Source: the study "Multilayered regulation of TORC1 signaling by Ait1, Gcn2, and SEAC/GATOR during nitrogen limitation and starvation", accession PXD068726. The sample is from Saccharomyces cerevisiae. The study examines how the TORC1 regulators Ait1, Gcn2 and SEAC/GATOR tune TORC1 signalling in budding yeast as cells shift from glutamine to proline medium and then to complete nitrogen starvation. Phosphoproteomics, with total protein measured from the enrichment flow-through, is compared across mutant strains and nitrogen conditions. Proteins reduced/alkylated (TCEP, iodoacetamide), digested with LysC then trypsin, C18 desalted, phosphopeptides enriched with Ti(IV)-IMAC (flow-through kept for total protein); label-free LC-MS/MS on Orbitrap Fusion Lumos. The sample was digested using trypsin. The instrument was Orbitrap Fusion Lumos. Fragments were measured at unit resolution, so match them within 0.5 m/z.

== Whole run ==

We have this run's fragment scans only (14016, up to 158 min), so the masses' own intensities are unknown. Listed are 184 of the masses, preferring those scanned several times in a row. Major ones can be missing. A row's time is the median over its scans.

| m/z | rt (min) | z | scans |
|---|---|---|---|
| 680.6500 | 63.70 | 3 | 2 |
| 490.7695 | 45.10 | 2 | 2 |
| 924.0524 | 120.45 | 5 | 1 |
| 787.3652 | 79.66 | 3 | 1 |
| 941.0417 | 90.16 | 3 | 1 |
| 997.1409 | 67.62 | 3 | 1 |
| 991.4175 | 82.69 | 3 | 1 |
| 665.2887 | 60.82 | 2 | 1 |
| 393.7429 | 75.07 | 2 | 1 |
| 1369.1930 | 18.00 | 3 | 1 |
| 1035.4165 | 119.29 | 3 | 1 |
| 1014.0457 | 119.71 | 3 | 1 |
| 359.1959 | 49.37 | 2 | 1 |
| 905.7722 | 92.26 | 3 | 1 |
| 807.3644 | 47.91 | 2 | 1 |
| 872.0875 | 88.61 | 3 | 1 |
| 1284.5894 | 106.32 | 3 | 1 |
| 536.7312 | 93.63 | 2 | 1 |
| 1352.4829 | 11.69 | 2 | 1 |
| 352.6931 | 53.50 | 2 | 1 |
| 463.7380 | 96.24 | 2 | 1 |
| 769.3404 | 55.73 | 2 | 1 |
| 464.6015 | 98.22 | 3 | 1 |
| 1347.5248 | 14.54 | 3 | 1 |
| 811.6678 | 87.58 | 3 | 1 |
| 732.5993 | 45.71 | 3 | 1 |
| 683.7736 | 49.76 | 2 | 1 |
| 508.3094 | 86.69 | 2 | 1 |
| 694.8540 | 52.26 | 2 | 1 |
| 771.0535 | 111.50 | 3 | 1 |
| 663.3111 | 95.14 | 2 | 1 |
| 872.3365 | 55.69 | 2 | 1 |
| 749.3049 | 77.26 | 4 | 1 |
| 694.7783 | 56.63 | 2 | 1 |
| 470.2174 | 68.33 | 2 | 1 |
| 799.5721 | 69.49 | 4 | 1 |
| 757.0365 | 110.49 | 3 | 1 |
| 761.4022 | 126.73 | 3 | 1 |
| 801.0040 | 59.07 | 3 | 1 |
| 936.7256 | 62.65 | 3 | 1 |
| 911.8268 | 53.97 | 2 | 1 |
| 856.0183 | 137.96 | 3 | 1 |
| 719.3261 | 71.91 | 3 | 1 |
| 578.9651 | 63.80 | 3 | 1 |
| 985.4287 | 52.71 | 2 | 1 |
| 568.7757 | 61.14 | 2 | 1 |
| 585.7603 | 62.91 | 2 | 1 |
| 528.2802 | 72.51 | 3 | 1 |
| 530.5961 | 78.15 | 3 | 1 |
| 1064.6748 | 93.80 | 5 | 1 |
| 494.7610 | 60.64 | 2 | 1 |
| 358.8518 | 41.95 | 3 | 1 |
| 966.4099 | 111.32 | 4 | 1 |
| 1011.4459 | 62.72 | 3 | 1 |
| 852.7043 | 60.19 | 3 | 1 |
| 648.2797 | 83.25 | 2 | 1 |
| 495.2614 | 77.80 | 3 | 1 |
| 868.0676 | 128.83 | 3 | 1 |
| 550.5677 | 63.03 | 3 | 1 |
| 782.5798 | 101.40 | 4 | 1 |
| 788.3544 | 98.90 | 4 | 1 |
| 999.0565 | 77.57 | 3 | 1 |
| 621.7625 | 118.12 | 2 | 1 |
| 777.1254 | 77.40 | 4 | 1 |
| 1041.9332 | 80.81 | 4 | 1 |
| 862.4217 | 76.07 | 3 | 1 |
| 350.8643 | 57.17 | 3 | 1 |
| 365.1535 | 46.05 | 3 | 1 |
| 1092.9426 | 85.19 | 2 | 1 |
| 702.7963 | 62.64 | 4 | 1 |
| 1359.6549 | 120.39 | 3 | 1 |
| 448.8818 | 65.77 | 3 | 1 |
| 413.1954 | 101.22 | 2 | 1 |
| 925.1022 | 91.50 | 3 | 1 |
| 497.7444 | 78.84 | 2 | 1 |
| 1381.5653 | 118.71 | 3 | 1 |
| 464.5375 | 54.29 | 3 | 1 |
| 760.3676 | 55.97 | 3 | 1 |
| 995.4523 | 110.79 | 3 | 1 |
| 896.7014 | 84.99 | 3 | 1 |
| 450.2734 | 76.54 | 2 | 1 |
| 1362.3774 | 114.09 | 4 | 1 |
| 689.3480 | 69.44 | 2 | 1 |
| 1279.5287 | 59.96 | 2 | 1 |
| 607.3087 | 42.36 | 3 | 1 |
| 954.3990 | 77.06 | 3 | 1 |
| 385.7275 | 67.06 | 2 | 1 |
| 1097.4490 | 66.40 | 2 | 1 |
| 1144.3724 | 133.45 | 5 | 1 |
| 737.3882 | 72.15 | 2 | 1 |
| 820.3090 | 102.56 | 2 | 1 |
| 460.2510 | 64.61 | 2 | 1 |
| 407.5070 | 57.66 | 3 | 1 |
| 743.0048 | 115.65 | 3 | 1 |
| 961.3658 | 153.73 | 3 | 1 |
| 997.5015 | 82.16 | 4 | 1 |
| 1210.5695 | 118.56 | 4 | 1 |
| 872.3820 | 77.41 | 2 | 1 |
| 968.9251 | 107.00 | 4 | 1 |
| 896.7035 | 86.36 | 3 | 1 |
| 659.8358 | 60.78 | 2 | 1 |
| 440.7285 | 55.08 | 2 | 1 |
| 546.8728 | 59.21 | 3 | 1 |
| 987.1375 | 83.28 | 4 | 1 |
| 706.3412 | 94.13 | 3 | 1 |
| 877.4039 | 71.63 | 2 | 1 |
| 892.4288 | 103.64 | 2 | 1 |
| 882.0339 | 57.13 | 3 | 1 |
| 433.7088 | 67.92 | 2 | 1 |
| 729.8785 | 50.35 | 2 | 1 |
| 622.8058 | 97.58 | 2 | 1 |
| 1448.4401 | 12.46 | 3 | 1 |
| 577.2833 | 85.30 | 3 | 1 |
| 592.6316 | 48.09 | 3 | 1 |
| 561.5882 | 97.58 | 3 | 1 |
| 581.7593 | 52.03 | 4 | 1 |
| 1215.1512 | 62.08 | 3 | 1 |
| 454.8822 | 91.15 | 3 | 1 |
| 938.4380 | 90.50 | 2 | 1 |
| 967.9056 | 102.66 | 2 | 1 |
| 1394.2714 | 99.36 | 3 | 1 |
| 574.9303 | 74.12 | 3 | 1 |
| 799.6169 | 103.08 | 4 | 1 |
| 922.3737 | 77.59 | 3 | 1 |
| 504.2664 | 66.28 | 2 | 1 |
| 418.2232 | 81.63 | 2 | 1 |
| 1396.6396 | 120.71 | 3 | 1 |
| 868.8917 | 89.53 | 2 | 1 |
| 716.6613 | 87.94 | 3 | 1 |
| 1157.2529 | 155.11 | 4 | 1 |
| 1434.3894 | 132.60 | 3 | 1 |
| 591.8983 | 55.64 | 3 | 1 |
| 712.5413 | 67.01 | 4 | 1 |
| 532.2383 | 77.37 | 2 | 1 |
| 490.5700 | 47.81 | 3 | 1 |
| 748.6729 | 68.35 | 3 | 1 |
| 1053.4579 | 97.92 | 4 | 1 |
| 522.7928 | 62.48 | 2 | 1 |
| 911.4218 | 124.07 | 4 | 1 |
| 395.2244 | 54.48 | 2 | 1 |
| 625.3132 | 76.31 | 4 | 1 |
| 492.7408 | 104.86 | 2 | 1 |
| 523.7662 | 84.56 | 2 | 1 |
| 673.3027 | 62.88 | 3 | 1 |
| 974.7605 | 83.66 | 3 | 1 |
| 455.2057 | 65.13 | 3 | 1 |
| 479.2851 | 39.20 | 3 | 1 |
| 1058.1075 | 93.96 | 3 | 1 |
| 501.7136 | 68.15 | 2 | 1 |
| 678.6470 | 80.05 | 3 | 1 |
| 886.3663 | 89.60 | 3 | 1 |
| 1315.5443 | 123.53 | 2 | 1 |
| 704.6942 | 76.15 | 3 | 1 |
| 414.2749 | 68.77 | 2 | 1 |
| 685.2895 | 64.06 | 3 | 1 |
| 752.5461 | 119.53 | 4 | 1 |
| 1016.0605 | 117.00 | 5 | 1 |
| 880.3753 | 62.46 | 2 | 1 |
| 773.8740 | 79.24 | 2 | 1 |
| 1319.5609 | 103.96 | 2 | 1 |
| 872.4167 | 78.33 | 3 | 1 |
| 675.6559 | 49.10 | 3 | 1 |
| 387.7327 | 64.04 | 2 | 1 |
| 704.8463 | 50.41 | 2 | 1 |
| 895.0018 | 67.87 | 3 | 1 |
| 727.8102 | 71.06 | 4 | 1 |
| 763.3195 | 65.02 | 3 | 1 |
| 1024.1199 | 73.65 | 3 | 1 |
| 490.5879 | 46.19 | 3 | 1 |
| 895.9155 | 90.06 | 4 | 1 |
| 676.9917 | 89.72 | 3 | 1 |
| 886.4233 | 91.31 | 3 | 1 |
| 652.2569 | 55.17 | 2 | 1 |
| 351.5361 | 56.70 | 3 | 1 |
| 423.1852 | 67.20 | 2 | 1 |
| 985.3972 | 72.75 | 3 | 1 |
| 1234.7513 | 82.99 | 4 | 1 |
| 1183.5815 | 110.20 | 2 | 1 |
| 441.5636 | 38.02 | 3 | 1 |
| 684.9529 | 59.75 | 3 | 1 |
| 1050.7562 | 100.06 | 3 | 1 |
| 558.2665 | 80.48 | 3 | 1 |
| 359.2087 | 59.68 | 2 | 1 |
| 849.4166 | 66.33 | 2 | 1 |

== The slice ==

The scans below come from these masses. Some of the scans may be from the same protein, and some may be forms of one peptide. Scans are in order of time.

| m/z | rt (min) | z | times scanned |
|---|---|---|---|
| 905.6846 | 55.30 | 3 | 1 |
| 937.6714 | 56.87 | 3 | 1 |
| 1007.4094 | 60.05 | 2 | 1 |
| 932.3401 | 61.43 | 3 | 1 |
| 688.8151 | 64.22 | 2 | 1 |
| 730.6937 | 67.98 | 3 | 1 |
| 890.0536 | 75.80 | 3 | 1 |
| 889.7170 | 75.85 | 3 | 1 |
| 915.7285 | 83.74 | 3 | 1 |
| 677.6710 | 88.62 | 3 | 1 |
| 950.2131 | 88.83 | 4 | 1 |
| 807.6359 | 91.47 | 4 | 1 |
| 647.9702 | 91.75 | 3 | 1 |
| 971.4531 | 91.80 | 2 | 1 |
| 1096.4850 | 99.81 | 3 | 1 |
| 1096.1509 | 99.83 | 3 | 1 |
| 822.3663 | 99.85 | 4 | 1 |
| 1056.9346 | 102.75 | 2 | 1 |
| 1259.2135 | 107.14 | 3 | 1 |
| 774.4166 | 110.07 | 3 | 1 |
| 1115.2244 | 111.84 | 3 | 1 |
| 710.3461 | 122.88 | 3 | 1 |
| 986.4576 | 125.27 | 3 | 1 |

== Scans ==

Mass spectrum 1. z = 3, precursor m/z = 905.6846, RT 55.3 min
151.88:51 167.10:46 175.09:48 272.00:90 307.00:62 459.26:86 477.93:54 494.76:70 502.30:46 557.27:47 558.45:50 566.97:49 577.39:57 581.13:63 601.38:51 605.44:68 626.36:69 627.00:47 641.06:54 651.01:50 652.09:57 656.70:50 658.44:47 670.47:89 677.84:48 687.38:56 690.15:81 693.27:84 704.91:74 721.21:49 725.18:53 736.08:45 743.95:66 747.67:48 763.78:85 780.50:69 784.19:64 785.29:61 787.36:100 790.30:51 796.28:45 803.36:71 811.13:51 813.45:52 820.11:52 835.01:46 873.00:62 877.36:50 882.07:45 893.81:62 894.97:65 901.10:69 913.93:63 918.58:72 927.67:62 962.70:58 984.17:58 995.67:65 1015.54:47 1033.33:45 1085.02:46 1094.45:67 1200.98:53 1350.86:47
Fragment annotation:
  175.09 y1 +R
  459.26 y4 +GVQ
  803.36 y7 +ENT
  918.58 y8 +D
  1033.33 y9 or y18++
First choice: MSAC(+57.02)NSNENNENDDSDDENTGVQR
Reliability: 90%
Source protein: PHO85 cyclin-6 (PCL6, P40038)

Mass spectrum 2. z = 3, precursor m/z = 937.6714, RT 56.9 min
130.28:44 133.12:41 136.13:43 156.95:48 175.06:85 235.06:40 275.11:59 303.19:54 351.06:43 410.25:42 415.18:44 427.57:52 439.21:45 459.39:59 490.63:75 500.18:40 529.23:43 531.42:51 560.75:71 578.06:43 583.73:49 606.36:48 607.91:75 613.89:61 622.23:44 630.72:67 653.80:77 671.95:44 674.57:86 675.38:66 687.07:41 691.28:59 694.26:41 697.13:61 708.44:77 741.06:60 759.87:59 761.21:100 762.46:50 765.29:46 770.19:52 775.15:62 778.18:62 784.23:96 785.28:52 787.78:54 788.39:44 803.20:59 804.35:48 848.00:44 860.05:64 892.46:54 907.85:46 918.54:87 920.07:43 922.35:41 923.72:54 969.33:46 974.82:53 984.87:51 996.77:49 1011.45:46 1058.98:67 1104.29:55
Fragment annotation:
  175.06 y1 +R
  303.19 y2 +Q
  459.39 y4 +GV
  674.57 y6 +NT
  918.54 y8 +DE
  235.06 b2 +M(+15.99)S
  691.28 b12++
First choice: M(+15.99)SAC(+57.02)NSNENNENDDS(+79.97)DDENTGVQR
Reliability: 40%
Competing matches: M(+15.99)SAC(+57.02)NS(+79.97)NENNENDDSDDENTGVQR [35%]; M(+15.99)S(+79.97)AC(+57.02)NSNENNENDDSDDENTGVQR [15%]
Source protein: PHO85 cyclin-6 (PCL6, P40038)

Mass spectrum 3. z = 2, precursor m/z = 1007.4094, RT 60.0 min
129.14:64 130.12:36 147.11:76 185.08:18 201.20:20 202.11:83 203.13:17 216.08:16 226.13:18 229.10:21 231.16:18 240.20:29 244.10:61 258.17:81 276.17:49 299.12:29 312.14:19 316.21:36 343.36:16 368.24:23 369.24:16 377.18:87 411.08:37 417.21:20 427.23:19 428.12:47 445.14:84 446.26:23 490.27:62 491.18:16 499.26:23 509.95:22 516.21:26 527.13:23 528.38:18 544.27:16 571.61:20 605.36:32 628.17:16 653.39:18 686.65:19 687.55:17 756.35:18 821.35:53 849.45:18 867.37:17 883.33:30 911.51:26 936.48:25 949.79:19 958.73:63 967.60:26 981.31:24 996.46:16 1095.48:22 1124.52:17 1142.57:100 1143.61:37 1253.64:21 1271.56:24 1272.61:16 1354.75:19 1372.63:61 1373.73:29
Fragment annotation:
  147.11 y1 +K
  276.17 y2 +E
  377.18 y3 +T
  490.27 y4 +L
  605.36 y5 +D
  821.35 y7 +SE
  936.48 y8 +D
  202.11 b2 +SN
  316.21 b3 +N
  445.14 b4 +E
  544.27 b5 +V
  911.51 b8 +TEH
  129.14 y1-H2O
  258.17 y2-H2O
  1142.57 y10-H3PO4
  1271.56 y11-H3PO4
  1372.63 y12-H3PO4
  185.08 b2-NH3
  299.12 b3-NH3
  427.23 b4-H2O
  428.12 b4-NH3
  527.13 b5-NH3
  628.17 b6-NH3
  756.35 b7-H2O
  1095.48 b10-H3PO4
  417.21 a4
  516.21 a5
  958.73 prec-H3PO4++
  446.26 b4 isotope
  491.18 y4 isotope
  1143.61 y10-H3PO4 isotope
  1272.61 y11-H3PO4 isotope
  1373.73 y12-H3PO4 isotope
First choice: SNNEVTEHS(+79.97)DSEDLTEK
Reliability: 98%
Source protein: Altered inheritance of mitochondria protein 21 (AIM21, P40563)

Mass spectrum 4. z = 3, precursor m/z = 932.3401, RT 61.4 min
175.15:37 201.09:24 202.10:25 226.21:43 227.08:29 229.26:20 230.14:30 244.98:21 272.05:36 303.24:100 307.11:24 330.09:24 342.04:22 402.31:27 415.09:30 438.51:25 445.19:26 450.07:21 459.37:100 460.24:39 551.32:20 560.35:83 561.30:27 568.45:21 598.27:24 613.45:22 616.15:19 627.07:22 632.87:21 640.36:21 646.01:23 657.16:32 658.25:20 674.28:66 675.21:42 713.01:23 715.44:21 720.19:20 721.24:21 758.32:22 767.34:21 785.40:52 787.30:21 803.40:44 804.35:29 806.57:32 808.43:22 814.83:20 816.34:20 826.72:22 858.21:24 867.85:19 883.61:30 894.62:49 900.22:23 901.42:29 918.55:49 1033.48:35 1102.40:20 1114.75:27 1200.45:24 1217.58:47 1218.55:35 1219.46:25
Against scan 1, the neutral mass is about 79.97 Da heavier. Shared peaks include that scan's y1, y4, y7 and y8.
Fragment annotation:
  175.15 y1 +R
  303.24 y2 +Q
  402.31 y3 +V
  459.37 y4 +G
  230.14 y4++
  560.35 y5 +T
  803.40 y7 +EN
  918.55 y8 +D
  1033.48 y9 +D
  1200.45 y10 +S(+79.97)
  894.62 y15++
  450.07 b4
  785.40 y7-H2O
  901.42 y8-NH3
  1217.58 y11-H3PO4
  201.09 b2-H2O
  674.28 y6 or b12-H2O++
  460.24 y4 isotope
  561.30 y5 isotope
  804.35 y7 isotope
  1218.55 y11-H3PO4 isotope
First choice: MSAC(+57.02)NSNENNENDDS(+79.97)DDENTGVQR
Reliability: 95%
Source protein: PHO85 cyclin-6 (PCL6, P40038)

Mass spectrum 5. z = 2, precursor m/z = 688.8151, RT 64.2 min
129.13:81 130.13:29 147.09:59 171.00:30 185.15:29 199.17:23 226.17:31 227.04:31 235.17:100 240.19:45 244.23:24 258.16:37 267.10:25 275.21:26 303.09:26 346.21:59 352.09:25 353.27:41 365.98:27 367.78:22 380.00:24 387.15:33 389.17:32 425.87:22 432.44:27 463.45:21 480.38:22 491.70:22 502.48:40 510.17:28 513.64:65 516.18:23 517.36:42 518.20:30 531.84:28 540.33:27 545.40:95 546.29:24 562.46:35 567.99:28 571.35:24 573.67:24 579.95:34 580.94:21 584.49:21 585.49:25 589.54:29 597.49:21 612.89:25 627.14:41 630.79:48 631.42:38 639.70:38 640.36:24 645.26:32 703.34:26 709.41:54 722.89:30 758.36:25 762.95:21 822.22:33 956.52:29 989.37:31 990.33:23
Fragment annotation:
  147.09 y1 +K
  275.21 y2 +Q
  517.36 y4 +EL
  235.17 b2 +HP
  989.37 b8
  129.13 y1-H2O
  346.21 b3-H2O
  639.70 prec-H3PO4++
  990.33 b8 isotope
First choice: HPES(+79.97)SLEELQK
Reliability: 65%
Competing matches: HPESS(+79.97)LEELQK [35%]
Source protein: Altered inheritance of mitochondria protein 21 (AIM21, P40563)

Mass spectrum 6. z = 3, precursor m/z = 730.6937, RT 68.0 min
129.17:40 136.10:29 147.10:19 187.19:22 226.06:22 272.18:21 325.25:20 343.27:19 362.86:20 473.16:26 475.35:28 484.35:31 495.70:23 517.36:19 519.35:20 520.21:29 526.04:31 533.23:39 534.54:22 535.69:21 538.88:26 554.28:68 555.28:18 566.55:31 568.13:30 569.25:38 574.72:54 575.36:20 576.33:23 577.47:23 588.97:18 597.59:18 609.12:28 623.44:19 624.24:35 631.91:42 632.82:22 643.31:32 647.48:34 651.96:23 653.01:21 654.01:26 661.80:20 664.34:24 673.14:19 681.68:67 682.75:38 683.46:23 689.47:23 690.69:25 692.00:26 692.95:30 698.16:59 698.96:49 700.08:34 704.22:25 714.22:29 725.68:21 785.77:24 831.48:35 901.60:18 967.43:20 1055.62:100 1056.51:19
Fragment annotation: -
First choice: not identified

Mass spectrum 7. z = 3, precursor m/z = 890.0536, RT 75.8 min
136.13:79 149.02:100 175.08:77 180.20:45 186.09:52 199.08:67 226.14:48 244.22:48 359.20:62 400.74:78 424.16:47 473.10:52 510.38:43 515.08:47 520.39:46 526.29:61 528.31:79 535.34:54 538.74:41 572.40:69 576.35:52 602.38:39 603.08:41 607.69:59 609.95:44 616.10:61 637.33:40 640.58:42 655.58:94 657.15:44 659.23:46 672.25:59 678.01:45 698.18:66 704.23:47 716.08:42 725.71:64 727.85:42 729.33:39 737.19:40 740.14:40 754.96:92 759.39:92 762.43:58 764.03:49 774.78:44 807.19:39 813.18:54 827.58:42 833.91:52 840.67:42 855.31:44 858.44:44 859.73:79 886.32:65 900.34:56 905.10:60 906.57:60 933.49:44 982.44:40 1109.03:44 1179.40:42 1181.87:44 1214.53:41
Fragment annotation:
  175.08 y1 +R
  526.29 y4 +HTL
  655.58 y5 +E
  1214.53 y10
  186.09 b2 +GQ
  740.14 b7
  982.44 b9 +IE
  678.01 b12++ +QED
First choice: GQGSNS(+79.97)EIEQEDVDTSQQEHTLR at M+1
Reliability: 35%
Competing matches: GQGS(+79.97)NSEIEQEDVDTSQQEHTLR at M+1 [25%]; GQGSNSEIEQEDVDTS(+79.97)QQEHTLR at M+1 [5%]
Source protein: VPS10 homolog 1 (VTH1, P40438), if the peptide is right

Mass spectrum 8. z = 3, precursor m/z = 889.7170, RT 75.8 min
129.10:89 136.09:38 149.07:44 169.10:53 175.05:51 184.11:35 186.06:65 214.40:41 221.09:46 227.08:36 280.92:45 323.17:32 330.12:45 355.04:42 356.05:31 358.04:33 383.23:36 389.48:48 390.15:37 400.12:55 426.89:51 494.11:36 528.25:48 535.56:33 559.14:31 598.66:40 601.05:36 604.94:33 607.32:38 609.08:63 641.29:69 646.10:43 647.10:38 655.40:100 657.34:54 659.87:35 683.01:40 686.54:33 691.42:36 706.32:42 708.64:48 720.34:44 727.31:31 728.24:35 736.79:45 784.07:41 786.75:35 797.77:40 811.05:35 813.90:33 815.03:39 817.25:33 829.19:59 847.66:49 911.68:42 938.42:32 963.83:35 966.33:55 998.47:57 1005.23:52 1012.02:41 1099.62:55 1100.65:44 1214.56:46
Fragment annotation:
  175.05 y1 +R
  655.40 y5
  998.47 y8 +SQQ
  1099.62 y9 +T
  1214.56 y10 +D
  657.34 y11++ +V
  186.06 b2 +GQ
  330.12 b4 +GS
  727.31 b13++
  1100.65 y9 isotope
First choice: GQGSNS(+79.97)EIEQEDVDTSQQEHTLR
Reliability: 55%
Competing matches: GQGS(+79.97)NSEIEQEDVDTSQQEHTLR [40%]
Source protein: VPS10 homolog 1 (VTH1, P40438)

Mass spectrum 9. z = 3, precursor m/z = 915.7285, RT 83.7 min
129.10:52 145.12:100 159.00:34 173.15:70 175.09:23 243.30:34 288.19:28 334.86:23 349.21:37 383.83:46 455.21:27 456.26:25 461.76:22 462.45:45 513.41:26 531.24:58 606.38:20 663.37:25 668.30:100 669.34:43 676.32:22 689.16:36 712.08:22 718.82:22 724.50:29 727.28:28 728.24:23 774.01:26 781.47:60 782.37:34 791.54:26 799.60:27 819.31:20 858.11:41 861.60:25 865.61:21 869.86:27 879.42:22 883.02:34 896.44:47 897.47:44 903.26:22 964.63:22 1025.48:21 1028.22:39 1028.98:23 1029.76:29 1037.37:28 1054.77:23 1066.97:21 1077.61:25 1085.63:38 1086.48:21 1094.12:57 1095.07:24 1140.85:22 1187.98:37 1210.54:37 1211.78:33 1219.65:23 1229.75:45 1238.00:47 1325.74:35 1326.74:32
Fragment annotation:
  175.09 y1 +R
  349.21 y3 +SS
  462.45 y4 +L
  383.83 y6++ +HS(+79.97)
  879.42 y7 +L
  724.50 y18+++
  173.15 b2 +TA
  531.24 y5-H3PO4
  668.30 y6-H3PO4
  334.86 y6-H3PO4++
  781.47 y7-H3PO4
  861.60 y7-H2O
  896.44 y8-H3PO4
  1025.48 y9-H3PO4
  513.41 y9-H3PO4++
  1219.65 y10-H2O
  1210.54 y11-H3PO4
  663.37 y12-H3PO4++
  1037.37 y18-H3PO4++
  1094.12 y19-H3PO4++
  145.12 a2
  883.02 prec-H3PO4+++
  669.34 y6-H3PO4 isotope
  782.37 y7-H3PO4 isotope
First choice: TATGENQNDDFKDANEDLHS(+79.97)LSSR at M+1
Reliability: 90%
Source protein: Protein EFR3 (EFR3, Q03653)

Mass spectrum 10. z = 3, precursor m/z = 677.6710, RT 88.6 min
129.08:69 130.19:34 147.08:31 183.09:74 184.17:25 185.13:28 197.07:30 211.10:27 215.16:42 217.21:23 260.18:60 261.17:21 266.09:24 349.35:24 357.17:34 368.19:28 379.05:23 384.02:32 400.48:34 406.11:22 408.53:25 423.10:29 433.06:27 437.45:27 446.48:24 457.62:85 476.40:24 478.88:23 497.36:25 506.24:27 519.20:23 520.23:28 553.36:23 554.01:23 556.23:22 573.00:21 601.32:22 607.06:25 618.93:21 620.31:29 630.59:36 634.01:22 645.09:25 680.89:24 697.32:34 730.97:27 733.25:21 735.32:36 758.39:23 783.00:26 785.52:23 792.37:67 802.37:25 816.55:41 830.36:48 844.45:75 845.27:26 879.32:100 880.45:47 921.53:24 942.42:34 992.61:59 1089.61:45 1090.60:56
Fragment annotation:
  147.08 y1 +K
  260.18 y2 +I
  519.20 y5 +SGD
  735.32 y7 +SE
  792.37 y8 +G
  879.32 y9 +S
  992.61 y10 +L
  1089.61 y11 +P
  618.93 y12++ +F
  942.42 b7
  620.31 b10++ +PLS
  433.06 b11+++ +G
  730.97 y14-H2O++
  697.32 b6-H3PO4
  349.35 b6-H3PO4++
  844.45 b7-H3PO4
  129.08 a1 or y1-H2O
  368.19 b3-H2O or y7++
  645.09 prec-H3PO4+++
  845.27 b7-H3PO4 isotope
  880.45 y9 isotope
First choice: RKTS(+79.97)ELFPLSGSESGDIK
Reliability: 70%
Competing matches: RKT(+79.97)SELFPLSGSESGDIK [30%]
Source protein: Altered inheritance of mitochondria protein 21 (AIM21, P40563)

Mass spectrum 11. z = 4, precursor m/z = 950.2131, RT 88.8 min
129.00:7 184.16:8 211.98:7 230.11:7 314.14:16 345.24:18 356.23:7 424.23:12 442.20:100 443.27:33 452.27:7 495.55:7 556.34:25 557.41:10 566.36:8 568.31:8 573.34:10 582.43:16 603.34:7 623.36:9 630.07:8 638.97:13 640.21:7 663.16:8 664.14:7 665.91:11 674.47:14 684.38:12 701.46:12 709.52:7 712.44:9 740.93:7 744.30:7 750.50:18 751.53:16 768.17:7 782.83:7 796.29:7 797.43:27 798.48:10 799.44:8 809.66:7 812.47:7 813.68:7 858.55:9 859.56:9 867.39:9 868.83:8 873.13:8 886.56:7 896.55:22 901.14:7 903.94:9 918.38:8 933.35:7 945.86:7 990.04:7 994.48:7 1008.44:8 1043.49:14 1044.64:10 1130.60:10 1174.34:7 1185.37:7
Fragment annotation:
  345.24 y3 +PTK
  442.20 y4 +P
  556.34 y5 +N
  684.38 y6 +Q
  797.43 y7 +L
  896.55 y8 +V
  1043.49 y9 +F
  1130.60 y10 +S
  582.43 b10++
  638.97 b11++ +L
  674.47 b12++ +A
  867.39 b16++
  129.00 y1-H2O
  424.23 y4-H2O
  1008.44 b9-H2O
  868.83 b17-H3PO4++
  443.27 y4 isotope
  557.41 y5 isotope
  798.48 y7 isotope
  1044.64 y9 isotope
First choice: KTS(+79.97)NSNLNSHLASTPTTSTNQTTSNSFVLQNPPTK
Reliability: 35%
Competing matches: KTSNS(+79.97)NLNSHLASTPTTSTNQTTSNSFVLQNPPTK [25%]; KT(+79.97)SNSNLNSHLASTPTTSTNQTTSNSFVLQNPPTK [15%]; KTSNSNLNS(+79.97)HLASTPTTSTNQTTSNSFVLQNPPTK [10%]
Source protein: Zinc-regulated protein 8 (ZRG8, P40021)

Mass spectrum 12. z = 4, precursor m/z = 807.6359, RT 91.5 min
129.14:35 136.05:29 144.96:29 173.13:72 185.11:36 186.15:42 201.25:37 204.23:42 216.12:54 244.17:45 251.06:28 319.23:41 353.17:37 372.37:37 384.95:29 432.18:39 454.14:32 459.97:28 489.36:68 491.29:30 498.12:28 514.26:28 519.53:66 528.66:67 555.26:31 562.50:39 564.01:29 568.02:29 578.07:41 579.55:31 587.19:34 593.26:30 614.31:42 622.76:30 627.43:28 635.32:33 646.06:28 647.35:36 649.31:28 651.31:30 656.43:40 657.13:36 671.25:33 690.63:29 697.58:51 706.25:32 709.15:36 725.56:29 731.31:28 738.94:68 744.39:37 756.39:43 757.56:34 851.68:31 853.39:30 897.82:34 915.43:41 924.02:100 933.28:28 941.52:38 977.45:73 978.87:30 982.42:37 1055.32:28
Fragment annotation:
  204.23 y2 +GK
  319.23 y3 +D
  432.18 y4 +L
  489.36 y5 +G
  924.02 y17++
  756.39 b6
  941.52 b8 +GQ
  578.07 b10++ +NV
  129.14 y1-H2O
  186.15 y2-H2O
  725.56 b13-H2O++
  136.05 Y immonium
First choice: YQNHNVGQNVEPSSVLS(+79.97)PQHQISNGLDGK at M+1
Reliability: 70%
Competing matches: YQNHNVGQNVEPSS(+79.97)VLSPQHQISNGLDGK at M+1 [15%]; YQNHNVGQNVEPS(+79.97)SVLSPQHQISNGLDGK at M+1 [10%]
Source protein: Zinc-regulated protein 8 (ZRG8, P40021)

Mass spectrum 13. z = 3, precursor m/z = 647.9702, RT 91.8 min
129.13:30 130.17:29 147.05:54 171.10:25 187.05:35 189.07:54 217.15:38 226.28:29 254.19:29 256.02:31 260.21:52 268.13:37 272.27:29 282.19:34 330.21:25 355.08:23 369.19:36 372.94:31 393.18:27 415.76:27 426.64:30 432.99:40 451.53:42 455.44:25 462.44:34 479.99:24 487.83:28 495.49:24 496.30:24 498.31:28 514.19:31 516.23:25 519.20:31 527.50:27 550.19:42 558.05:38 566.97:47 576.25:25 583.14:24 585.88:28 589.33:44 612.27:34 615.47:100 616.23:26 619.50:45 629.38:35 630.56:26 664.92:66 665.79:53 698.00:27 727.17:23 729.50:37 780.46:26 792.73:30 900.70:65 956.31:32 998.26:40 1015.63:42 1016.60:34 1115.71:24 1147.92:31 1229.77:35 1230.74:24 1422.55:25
Fragment annotation:
  147.05 y1 +K
  260.21 y2 +I
  729.50 y6
  900.70 y8 +GN
  1015.63 y9 +D
  558.05 y10++ +V
  1229.77 y11 +D
  664.92 y12++ +V
  576.25 y15+++ +S(+79.97)TE
  217.15 b2 +SE
  550.19 b10++
  129.13 y1-H2O
  527.50 y4-H2O
  516.23 b5-H3PO4
  455.44 b8-H2O++
  792.73 b15-H3PO4++
  189.07 a2
  1016.60 y9 isotope
  1230.74 y11 isotope
First choice: SES(+79.97)TEVDVDGNAIREIK
Reliability: 50%
Competing matches: SEST(+79.97)EVDVDGNAIREIK [40%]; S(+79.97)ESTEVDVDGNAIREIK [5%]
Source protein: Low specificity L-threonine aldolase (GLY1, P37303)

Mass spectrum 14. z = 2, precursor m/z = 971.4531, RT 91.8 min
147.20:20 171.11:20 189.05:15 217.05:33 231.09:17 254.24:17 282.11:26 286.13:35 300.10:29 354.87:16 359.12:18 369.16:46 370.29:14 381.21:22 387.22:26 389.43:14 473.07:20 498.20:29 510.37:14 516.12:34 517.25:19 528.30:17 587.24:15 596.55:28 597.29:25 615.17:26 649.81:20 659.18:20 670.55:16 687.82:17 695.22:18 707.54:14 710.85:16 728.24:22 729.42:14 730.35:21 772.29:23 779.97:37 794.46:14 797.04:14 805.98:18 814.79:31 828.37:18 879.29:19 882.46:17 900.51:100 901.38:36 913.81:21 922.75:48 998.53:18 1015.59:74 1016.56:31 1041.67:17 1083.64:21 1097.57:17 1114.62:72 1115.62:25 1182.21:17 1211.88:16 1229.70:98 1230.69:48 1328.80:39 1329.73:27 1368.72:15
Fragment annotation:
  147.20 y1 +K
  900.51 y8
  1015.59 y9 +D
  1114.62 y10 +V
  1229.70 y11 +D
  1328.80 y12 +V
  779.97 y14++ +TE
  217.05 b2 +SE
  828.37 b7
  528.30 y4-NH3
  998.53 y9-NH3
  1097.57 y10-NH3
  286.13 b3-H3PO4
  387.22 b4-H3PO4
  516.12 b5-H3PO4
  695.22 b6-H2O
  730.35 b7-H3PO4
  189.05 a2
  615.17 b6-H3PO4 or y11++
  922.75 prec-H3PO4++
  901.38 y8 isotope
  1016.56 y9 isotope
  1115.62 y10 isotope
  1230.69 y11 isotope
  1329.73 y12 isotope
First choice: SES(+79.97)TEVDVDGNAIREIK
Reliability: 95%
Source protein: Low specificity L-threonine aldolase (GLY1, P37303)

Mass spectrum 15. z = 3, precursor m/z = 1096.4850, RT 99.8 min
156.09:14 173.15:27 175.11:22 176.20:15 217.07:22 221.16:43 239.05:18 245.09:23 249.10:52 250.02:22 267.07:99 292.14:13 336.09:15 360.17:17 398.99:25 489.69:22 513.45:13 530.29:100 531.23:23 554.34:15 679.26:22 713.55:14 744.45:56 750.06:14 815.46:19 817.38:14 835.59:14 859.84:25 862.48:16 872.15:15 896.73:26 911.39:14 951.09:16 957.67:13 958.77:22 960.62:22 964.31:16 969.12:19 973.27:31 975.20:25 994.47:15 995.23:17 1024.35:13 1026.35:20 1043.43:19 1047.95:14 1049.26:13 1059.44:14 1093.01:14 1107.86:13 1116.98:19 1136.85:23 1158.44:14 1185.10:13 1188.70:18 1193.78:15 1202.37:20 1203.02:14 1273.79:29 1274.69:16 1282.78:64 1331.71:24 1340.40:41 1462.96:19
Fragment annotation:
  175.11 y1 +R
  530.29 y5
  744.45 y7 +VD
  1188.70 y11
  1116.98 y19++
  267.07 b2 +EH
  815.46 y15-H3PO4++
  1185.10 y21-H2O++
  249.10 b2-H2O
  957.67 b16-H2O++
  239.05 a2
  336.09 a3
  531.23 y5 isotope
First choice: EHPFDC(+57.02)NGPTQIYRSES(+79.97)TEVDVDGNAIR at M+1
Reliability: 35%
Competing matches: EHPFDC(+57.02)NGPTQIYRS(+79.97)ESTEVDVDGNAIR at M+1 [30%]; EHPFDC(+57.02)NGPT(+79.97)QIYRSESTEVDVDGNAIR at M+1 [10%]; EHPFDC(+57.02)NGPTQIY(+79.97)RSESTEVDVDGNAIR at M+1 [5%]
Source protein: Low specificity L-threonine aldolase (GLY1, P37303), if the peptide is right

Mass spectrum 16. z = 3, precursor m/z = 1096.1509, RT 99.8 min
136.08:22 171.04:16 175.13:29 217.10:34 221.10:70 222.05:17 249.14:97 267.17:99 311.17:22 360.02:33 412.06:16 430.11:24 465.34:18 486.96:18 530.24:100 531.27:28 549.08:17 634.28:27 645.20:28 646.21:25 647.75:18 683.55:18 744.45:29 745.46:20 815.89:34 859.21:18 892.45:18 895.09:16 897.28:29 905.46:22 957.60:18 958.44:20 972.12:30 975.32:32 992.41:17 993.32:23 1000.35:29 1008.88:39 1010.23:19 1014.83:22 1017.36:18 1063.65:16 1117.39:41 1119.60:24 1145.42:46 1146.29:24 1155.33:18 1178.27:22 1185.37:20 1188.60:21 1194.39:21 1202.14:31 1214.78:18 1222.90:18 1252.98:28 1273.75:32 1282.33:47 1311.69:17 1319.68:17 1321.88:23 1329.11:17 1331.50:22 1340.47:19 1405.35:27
Fragment annotation:
  175.13 y1 +R
  530.24 y5
  645.20 y6 +D
  744.45 y7 +V
  859.21 y8 +D
  958.44 y9 +V
  1188.60 y11 +TE
  1117.39 y19++
  1194.39 y21++ +GP
  1331.50 y23++ +C(+57.02)N
  975.32 y25+++ +FD
  267.17 b2 +EH
  1155.33 b10
  1214.78 b20++
  1321.88 b22++ +DV
  1145.42 y21-H3PO4++
  1202.14 y22-H3PO4++
  1282.33 y23-H3PO4++
  249.14 b2-H2O
  815.89 b21-H3PO4+++ or y15-H3PO4++
  957.60 b16-H2O++ or b8
  1063.65 prec-H3PO4+++
  136.08 Y immonium
  531.27 y5 isotope
First choice: EHPFDC(+57.02)NGPTQIYRSES(+79.97)TEVDVDGNAIR
Reliability: 45%
Competing matches: EHPFDC(+57.02)NGPTQIYRS(+79.97)ESTEVDVDGNAIR [40%]; EHPFDC(+57.02)NGPTQIYRSEST(+79.97)EVDVDGNAIR [5%]
Source protein: Low specificity L-threonine aldolase (GLY1, P37303)

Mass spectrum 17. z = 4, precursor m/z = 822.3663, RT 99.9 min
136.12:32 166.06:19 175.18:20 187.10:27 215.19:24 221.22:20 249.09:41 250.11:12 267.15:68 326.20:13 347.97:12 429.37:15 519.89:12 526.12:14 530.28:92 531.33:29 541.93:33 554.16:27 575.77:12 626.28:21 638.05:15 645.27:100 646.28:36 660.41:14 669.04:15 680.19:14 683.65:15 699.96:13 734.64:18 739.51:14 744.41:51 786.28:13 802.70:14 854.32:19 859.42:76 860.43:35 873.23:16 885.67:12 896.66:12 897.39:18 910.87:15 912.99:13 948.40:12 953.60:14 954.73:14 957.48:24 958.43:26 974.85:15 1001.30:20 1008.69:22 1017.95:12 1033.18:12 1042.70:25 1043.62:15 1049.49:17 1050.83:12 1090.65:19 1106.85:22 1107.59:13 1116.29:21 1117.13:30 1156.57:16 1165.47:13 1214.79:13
Fragment annotation:
  175.18 y1 +R
  530.28 y5
  645.27 y6 +D
  744.41 y7 +V
  859.42 y8 +D
  958.43 y9 +V
  1117.13 y19++
  267.15 b2 +EH
  626.28 b5 +PFD
  786.28 b6 +C(+57.02)
  1214.79 b20++
  953.60 y17-H3PO4++
  249.09 b2-H2O
  957.48 b16-H3PO4++ or b8
  136.12 Y immonium
  531.33 y5 isotope
  646.28 y6 isotope
  860.43 y8 isotope
First choice: EHPFDC(+57.02)NGPTQIYRS(+79.97)ESTEVDVDGNAIR
Reliability: 40%
Competing matches: EHPFDC(+57.02)NGPTQIYRSES(+79.97)TEVDVDGNAIR [30%]; EHPFDC(+57.02)NGPTQIYRSEST(+79.97)EVDVDGNAIR [15%]; EHPFDC(+57.02)NGPTQIY(+79.97)RSESTEVDVDGNAIR [5%]
Source protein: Low specificity L-threonine aldolase (GLY1, P37303)

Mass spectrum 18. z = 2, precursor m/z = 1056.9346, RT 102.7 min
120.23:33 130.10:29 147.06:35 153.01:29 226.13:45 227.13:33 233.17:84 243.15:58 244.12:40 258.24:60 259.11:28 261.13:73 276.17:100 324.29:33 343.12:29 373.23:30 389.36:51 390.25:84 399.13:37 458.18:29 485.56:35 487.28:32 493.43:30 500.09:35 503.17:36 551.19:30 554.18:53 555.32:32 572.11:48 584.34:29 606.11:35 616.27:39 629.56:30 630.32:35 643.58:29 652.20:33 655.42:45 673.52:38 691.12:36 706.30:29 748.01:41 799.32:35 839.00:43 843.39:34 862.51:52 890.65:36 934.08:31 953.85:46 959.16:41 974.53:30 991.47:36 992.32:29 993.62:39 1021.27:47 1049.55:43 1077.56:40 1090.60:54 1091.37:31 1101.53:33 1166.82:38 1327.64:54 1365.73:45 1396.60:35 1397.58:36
Fragment annotation:
  147.06 y1 +K
  276.17 y2 +E
  390.25 y3 +N
  261.13 b2 +IF
  389.36 b3 +Q
  130.10 y1-NH3
  373.23 y3-NH3
  243.15 b2-H2O
  233.17 a2
  503.17 y4 or b4
  120.23 F immonium
First choice: IFQNPTDEES(+79.97)TTS(+79.97)LNEK
Reliability: 35%
Competing matches: IFQNPTDEEST(+79.97)TS(+79.97)LNEK [15%]; IFQNPT(+79.97)DEESTTS(+79.97)LNEK [10%]; IFQNPTDEES(+79.97)T(+79.97)TSLNEK [10%]
Source protein: Altered inheritance of mitochondria protein 21 (AIM21, P40563), if the peptide is right

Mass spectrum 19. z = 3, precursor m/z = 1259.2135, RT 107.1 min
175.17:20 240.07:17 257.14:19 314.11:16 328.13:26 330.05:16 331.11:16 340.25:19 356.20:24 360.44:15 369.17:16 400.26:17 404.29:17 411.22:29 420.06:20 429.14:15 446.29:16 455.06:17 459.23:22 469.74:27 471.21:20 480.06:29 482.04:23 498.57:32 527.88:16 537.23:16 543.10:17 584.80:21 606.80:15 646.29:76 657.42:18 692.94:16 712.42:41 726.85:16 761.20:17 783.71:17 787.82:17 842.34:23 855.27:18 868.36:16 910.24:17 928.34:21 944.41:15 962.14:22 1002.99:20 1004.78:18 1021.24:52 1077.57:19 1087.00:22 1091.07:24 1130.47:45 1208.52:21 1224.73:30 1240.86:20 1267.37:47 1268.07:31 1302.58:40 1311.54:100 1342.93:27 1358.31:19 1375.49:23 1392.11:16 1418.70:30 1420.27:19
Fragment annotation:
  175.17 y1 +R
  646.29 y6
  761.20 y7 +D
  584.80 y10++ +N(+0.98)YE
  1087.00 y19++
  1130.47 y20++ +S
  1224.73 y22++ +TS
  1268.07 y23++ +S
  1311.54 y24++ +S
  1375.49 y25++ +Q
  356.20 y3-H2O
  471.21 y4-NH3
  1302.58 y24-H2O++
  240.07 b3-H3PO4
  369.17 b4-H3PO4
  712.42 b7-H3PO4
  928.34 b9-H3PO4
  1418.70 b14-H3PO4
  1021.24 y18++ or y28-H2O+++
First choice: VAS(+79.97)EETLESQSSTSSMGIRPESSFN(+0.98)YEDASNQAR
Reliability: 90%
Source protein: PHO85 cyclin-6 (PCL6, P40038)

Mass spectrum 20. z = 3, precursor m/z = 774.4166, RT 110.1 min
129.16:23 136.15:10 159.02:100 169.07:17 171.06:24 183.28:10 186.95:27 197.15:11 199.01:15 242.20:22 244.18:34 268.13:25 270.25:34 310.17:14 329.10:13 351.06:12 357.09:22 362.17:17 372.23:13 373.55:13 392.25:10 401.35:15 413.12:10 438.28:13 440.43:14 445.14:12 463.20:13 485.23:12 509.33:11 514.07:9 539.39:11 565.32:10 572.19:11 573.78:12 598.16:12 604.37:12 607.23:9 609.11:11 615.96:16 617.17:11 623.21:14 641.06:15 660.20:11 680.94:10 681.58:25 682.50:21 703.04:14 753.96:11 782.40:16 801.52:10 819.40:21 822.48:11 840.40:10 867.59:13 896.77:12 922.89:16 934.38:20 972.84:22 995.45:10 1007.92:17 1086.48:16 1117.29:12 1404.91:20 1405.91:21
Fragment annotation:
  244.18 y2 +PK
  372.23 y3 +K
  485.23 y4 +L
  681.58 y6 +PV
  782.40 y7 +T
  896.77 y8 +N
  1404.91 y13
  703.04 y13++
  934.38 y17++
  623.21 y17+++
  129.16 y1-H2O
  169.07 b2-H2O
  270.25 b3-H2O
  357.09 b4-H3PO4
  819.40 b8-H3PO4
  1086.48 b11-H3PO4
  159.02 a2
  186.95 b2 or y3++
  136.15 Y immonium
  1405.91 y13 isotope
First choice: SVTS(+79.97)PTYTPVALQNTPVLKPK
Reliability: 55%
Competing matches: S(+79.97)VTSPTYTPVALQNTPVLKPK [20%]; SVT(+79.97)SPTYTPVALQNTPVLKPK [15%]; SVTSPTYT(+79.97)PVALQNTPVLKPK [5%]
Source protein: Protein ECM25 (ECM25, P32525)

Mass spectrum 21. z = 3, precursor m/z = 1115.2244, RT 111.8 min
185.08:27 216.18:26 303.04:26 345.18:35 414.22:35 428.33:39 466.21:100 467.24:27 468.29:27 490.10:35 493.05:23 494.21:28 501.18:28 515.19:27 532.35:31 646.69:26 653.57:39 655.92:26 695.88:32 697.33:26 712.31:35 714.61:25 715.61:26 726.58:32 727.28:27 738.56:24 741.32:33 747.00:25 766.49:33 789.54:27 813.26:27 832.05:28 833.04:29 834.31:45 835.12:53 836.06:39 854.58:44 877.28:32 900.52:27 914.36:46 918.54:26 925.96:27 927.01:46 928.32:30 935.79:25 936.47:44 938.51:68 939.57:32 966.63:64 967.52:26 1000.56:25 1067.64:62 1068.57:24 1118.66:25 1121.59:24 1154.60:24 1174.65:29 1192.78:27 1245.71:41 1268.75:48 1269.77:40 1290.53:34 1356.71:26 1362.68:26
Fragment annotation:
  345.18 y3 +PTK
  712.31 y6 +LSS(+79.97)
  813.26 y7 +T
  928.32 y8 +D
  515.19 y9++ +T
  1290.53 y12 +SSS
  428.33 b4
  766.49 b7 +PQL
  966.63 b9 +SL
  1067.64 b10 +T
  1154.60 b11 +S
  1268.75 b12 +N
  935.79 b18++
  414.22 y4-H3PO4
  494.21 y4-H2O
  967.52 b9 isotope
  1068.57 b10 isotope
  1269.77 b12 isotope
First choice: AVTRPQLSLTSNSNTDLALASSSTDTLSS(+79.97)PTK
Reliability: 95%
Source protein: Protein ECM25 (ECM25, P32525)

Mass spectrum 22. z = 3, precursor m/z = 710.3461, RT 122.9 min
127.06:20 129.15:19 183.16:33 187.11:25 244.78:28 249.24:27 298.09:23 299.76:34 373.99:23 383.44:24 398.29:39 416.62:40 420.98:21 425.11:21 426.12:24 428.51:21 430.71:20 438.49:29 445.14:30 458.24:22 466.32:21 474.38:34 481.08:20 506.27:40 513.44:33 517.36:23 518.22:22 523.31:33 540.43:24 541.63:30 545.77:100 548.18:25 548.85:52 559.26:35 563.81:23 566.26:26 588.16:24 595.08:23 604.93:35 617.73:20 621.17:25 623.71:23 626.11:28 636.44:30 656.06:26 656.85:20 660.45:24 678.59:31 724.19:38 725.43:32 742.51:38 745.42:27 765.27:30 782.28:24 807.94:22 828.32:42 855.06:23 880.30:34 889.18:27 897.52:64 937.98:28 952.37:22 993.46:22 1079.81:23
Fragment annotation:
  636.44 y5
  880.30 y7 +ED
  993.46 y8 +L
  545.77 y9++ +P
  724.19 b6
  952.37 b8 +ID
  398.29 b4-H3PO4
First choice: KS(+79.97)SIIDIDSPLEDNEFVK
Reliability: 45%
Competing matches: KSS(+79.97)IIDIDSPLEDNEFVK [45%]
Source protein: Guanine nucleotide exchange factor subunit RGP1 (RGP1, P16664)

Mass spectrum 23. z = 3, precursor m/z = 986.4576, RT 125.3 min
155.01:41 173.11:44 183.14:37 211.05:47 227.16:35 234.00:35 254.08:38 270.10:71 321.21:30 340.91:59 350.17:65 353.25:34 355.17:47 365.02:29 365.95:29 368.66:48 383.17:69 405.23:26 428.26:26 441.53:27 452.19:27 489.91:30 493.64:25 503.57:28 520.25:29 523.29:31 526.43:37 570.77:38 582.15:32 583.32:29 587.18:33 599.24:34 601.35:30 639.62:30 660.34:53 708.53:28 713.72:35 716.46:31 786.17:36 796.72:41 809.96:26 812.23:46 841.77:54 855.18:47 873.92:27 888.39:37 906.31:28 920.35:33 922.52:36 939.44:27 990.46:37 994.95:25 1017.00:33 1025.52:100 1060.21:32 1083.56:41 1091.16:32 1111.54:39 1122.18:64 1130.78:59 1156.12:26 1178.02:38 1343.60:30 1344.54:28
Fragment annotation: -
First choice: unknown

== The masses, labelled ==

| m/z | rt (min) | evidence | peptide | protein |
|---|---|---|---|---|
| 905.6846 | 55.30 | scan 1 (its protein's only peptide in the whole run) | MSAC(+57.02)NSNENNENDDSDDENTGVQR | PCL6 (rests on one peptide) |
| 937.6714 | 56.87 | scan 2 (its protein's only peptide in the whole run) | M(+15.99)SAC(+57.02)NSNENNENDDS(+79.97)DDENTGVQR (site uncertain) | PCL6 (rests on one peptide) |
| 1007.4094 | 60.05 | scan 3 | SNNEVTEHS(+79.97)DSEDLTEK | AIM21 |
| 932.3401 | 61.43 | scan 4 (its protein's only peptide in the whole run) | MSAC(+57.02)NSNENNENDDS(+79.97)DDENTGVQR | PCL6 (rests on one peptide) |
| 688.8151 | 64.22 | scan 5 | HPES(+79.97)SLEELQK (site uncertain) | AIM21 |
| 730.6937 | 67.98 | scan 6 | unlabelled | - |
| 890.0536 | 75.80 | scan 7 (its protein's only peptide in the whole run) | GQGSNS(+79.97)EIEQEDVDTSQQEHTLR at M+1 (only a guess) | VTH1, if the peptide is right (rests on one peptide) |
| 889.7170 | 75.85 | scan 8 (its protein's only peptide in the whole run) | GQGSNS(+79.97)EIEQEDVDTSQQEHTLR (site uncertain) | VTH1 (rests on one peptide) |
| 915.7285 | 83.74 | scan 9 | TATGENQNDDFKDANEDLHS(+79.97)LSSR at M+1 | EFR3 |
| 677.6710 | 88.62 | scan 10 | RKTS(+79.97)ELFPLSGSESGDIK (site uncertain) | AIM21 |
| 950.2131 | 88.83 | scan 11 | KTS(+79.97)NSNLNSHLASTPTTSTNQTTSNSFVLQNPPTK (site uncertain) | ZRG8 |
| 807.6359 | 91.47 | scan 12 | YQNHNVGQNVEPSSVLS(+79.97)PQHQISNGLDGK at M+1 (site uncertain) | ZRG8 |
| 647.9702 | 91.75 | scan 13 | SES(+79.97)TEVDVDGNAIREIK (site uncertain) | GLY1 |
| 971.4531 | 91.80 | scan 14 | SES(+79.97)TEVDVDGNAIREIK | GLY1 |
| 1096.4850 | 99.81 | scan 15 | EHPFDC(+57.02)NGPTQIYRSES(+79.97)TEVDVDGNAIR at M+1 (only a guess) | GLY1, if the peptide is right |
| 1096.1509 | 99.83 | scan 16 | EHPFDC(+57.02)NGPTQIYRSES(+79.97)TEVDVDGNAIR (site uncertain) | GLY1 |
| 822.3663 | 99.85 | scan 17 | EHPFDC(+57.02)NGPTQIYRS(+79.97)ESTEVDVDGNAIR (site uncertain) | GLY1 |
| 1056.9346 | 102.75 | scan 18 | IFQNPTDEES(+79.97)TTS(+79.97)LNEK (only a guess) | AIM21, if the peptide is right |
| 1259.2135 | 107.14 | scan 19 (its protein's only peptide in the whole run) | VAS(+79.97)EETLESQSSTSSMGIRPESSFN(+0.98)YEDASNQAR | PCL6 (rests on one peptide) |
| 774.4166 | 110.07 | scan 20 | SVTS(+79.97)PTYTPVALQNTPVLKPK (site uncertain) | ECM25 |
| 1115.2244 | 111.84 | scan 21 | AVTRPQLSLTSNSNTDLALASSSTDTLSS(+79.97)PTK | ECM25 |
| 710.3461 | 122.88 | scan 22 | KS(+79.97)SIIDIDSPLEDNEFVK (site uncertain) | RGP1 |
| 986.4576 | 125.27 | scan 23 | unlabelled | - |

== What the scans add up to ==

- Scans 1, 2, 4 and 19: 2 peptides of PHO85 cyclin-6 (PCL6, P40038). These scans cover residues 59-92 and 298-321 of its 420 residues.
- Scans 3, 5 and 10: 3 peptides of Altered inheritance of mitochondria protein 21 (AIM21, P40563). These scans cover residues 16-33, 175-191 and 253-263 of its 679 residues. Scan 18 may belong here too.
- Scans 11 and 12: 2 peptides of Zinc-regulated protein 8 (ZRG8, P40021). These scans cover residues 81-115 and 997-1025 of its 1076 residues.
- Scans 13, 14, 16 and 17: 2 peptides of Low specificity L-threonine aldolase (GLY1, P37303). These scans cover residues 353-383 of its 387 residues. Scan 15 may belong here too.
- Scans 20 and 21: 2 peptides of Protein ECM25 (ECM25, P32525). These scans cover residues 408-428 and 449-480 of its 599 residues.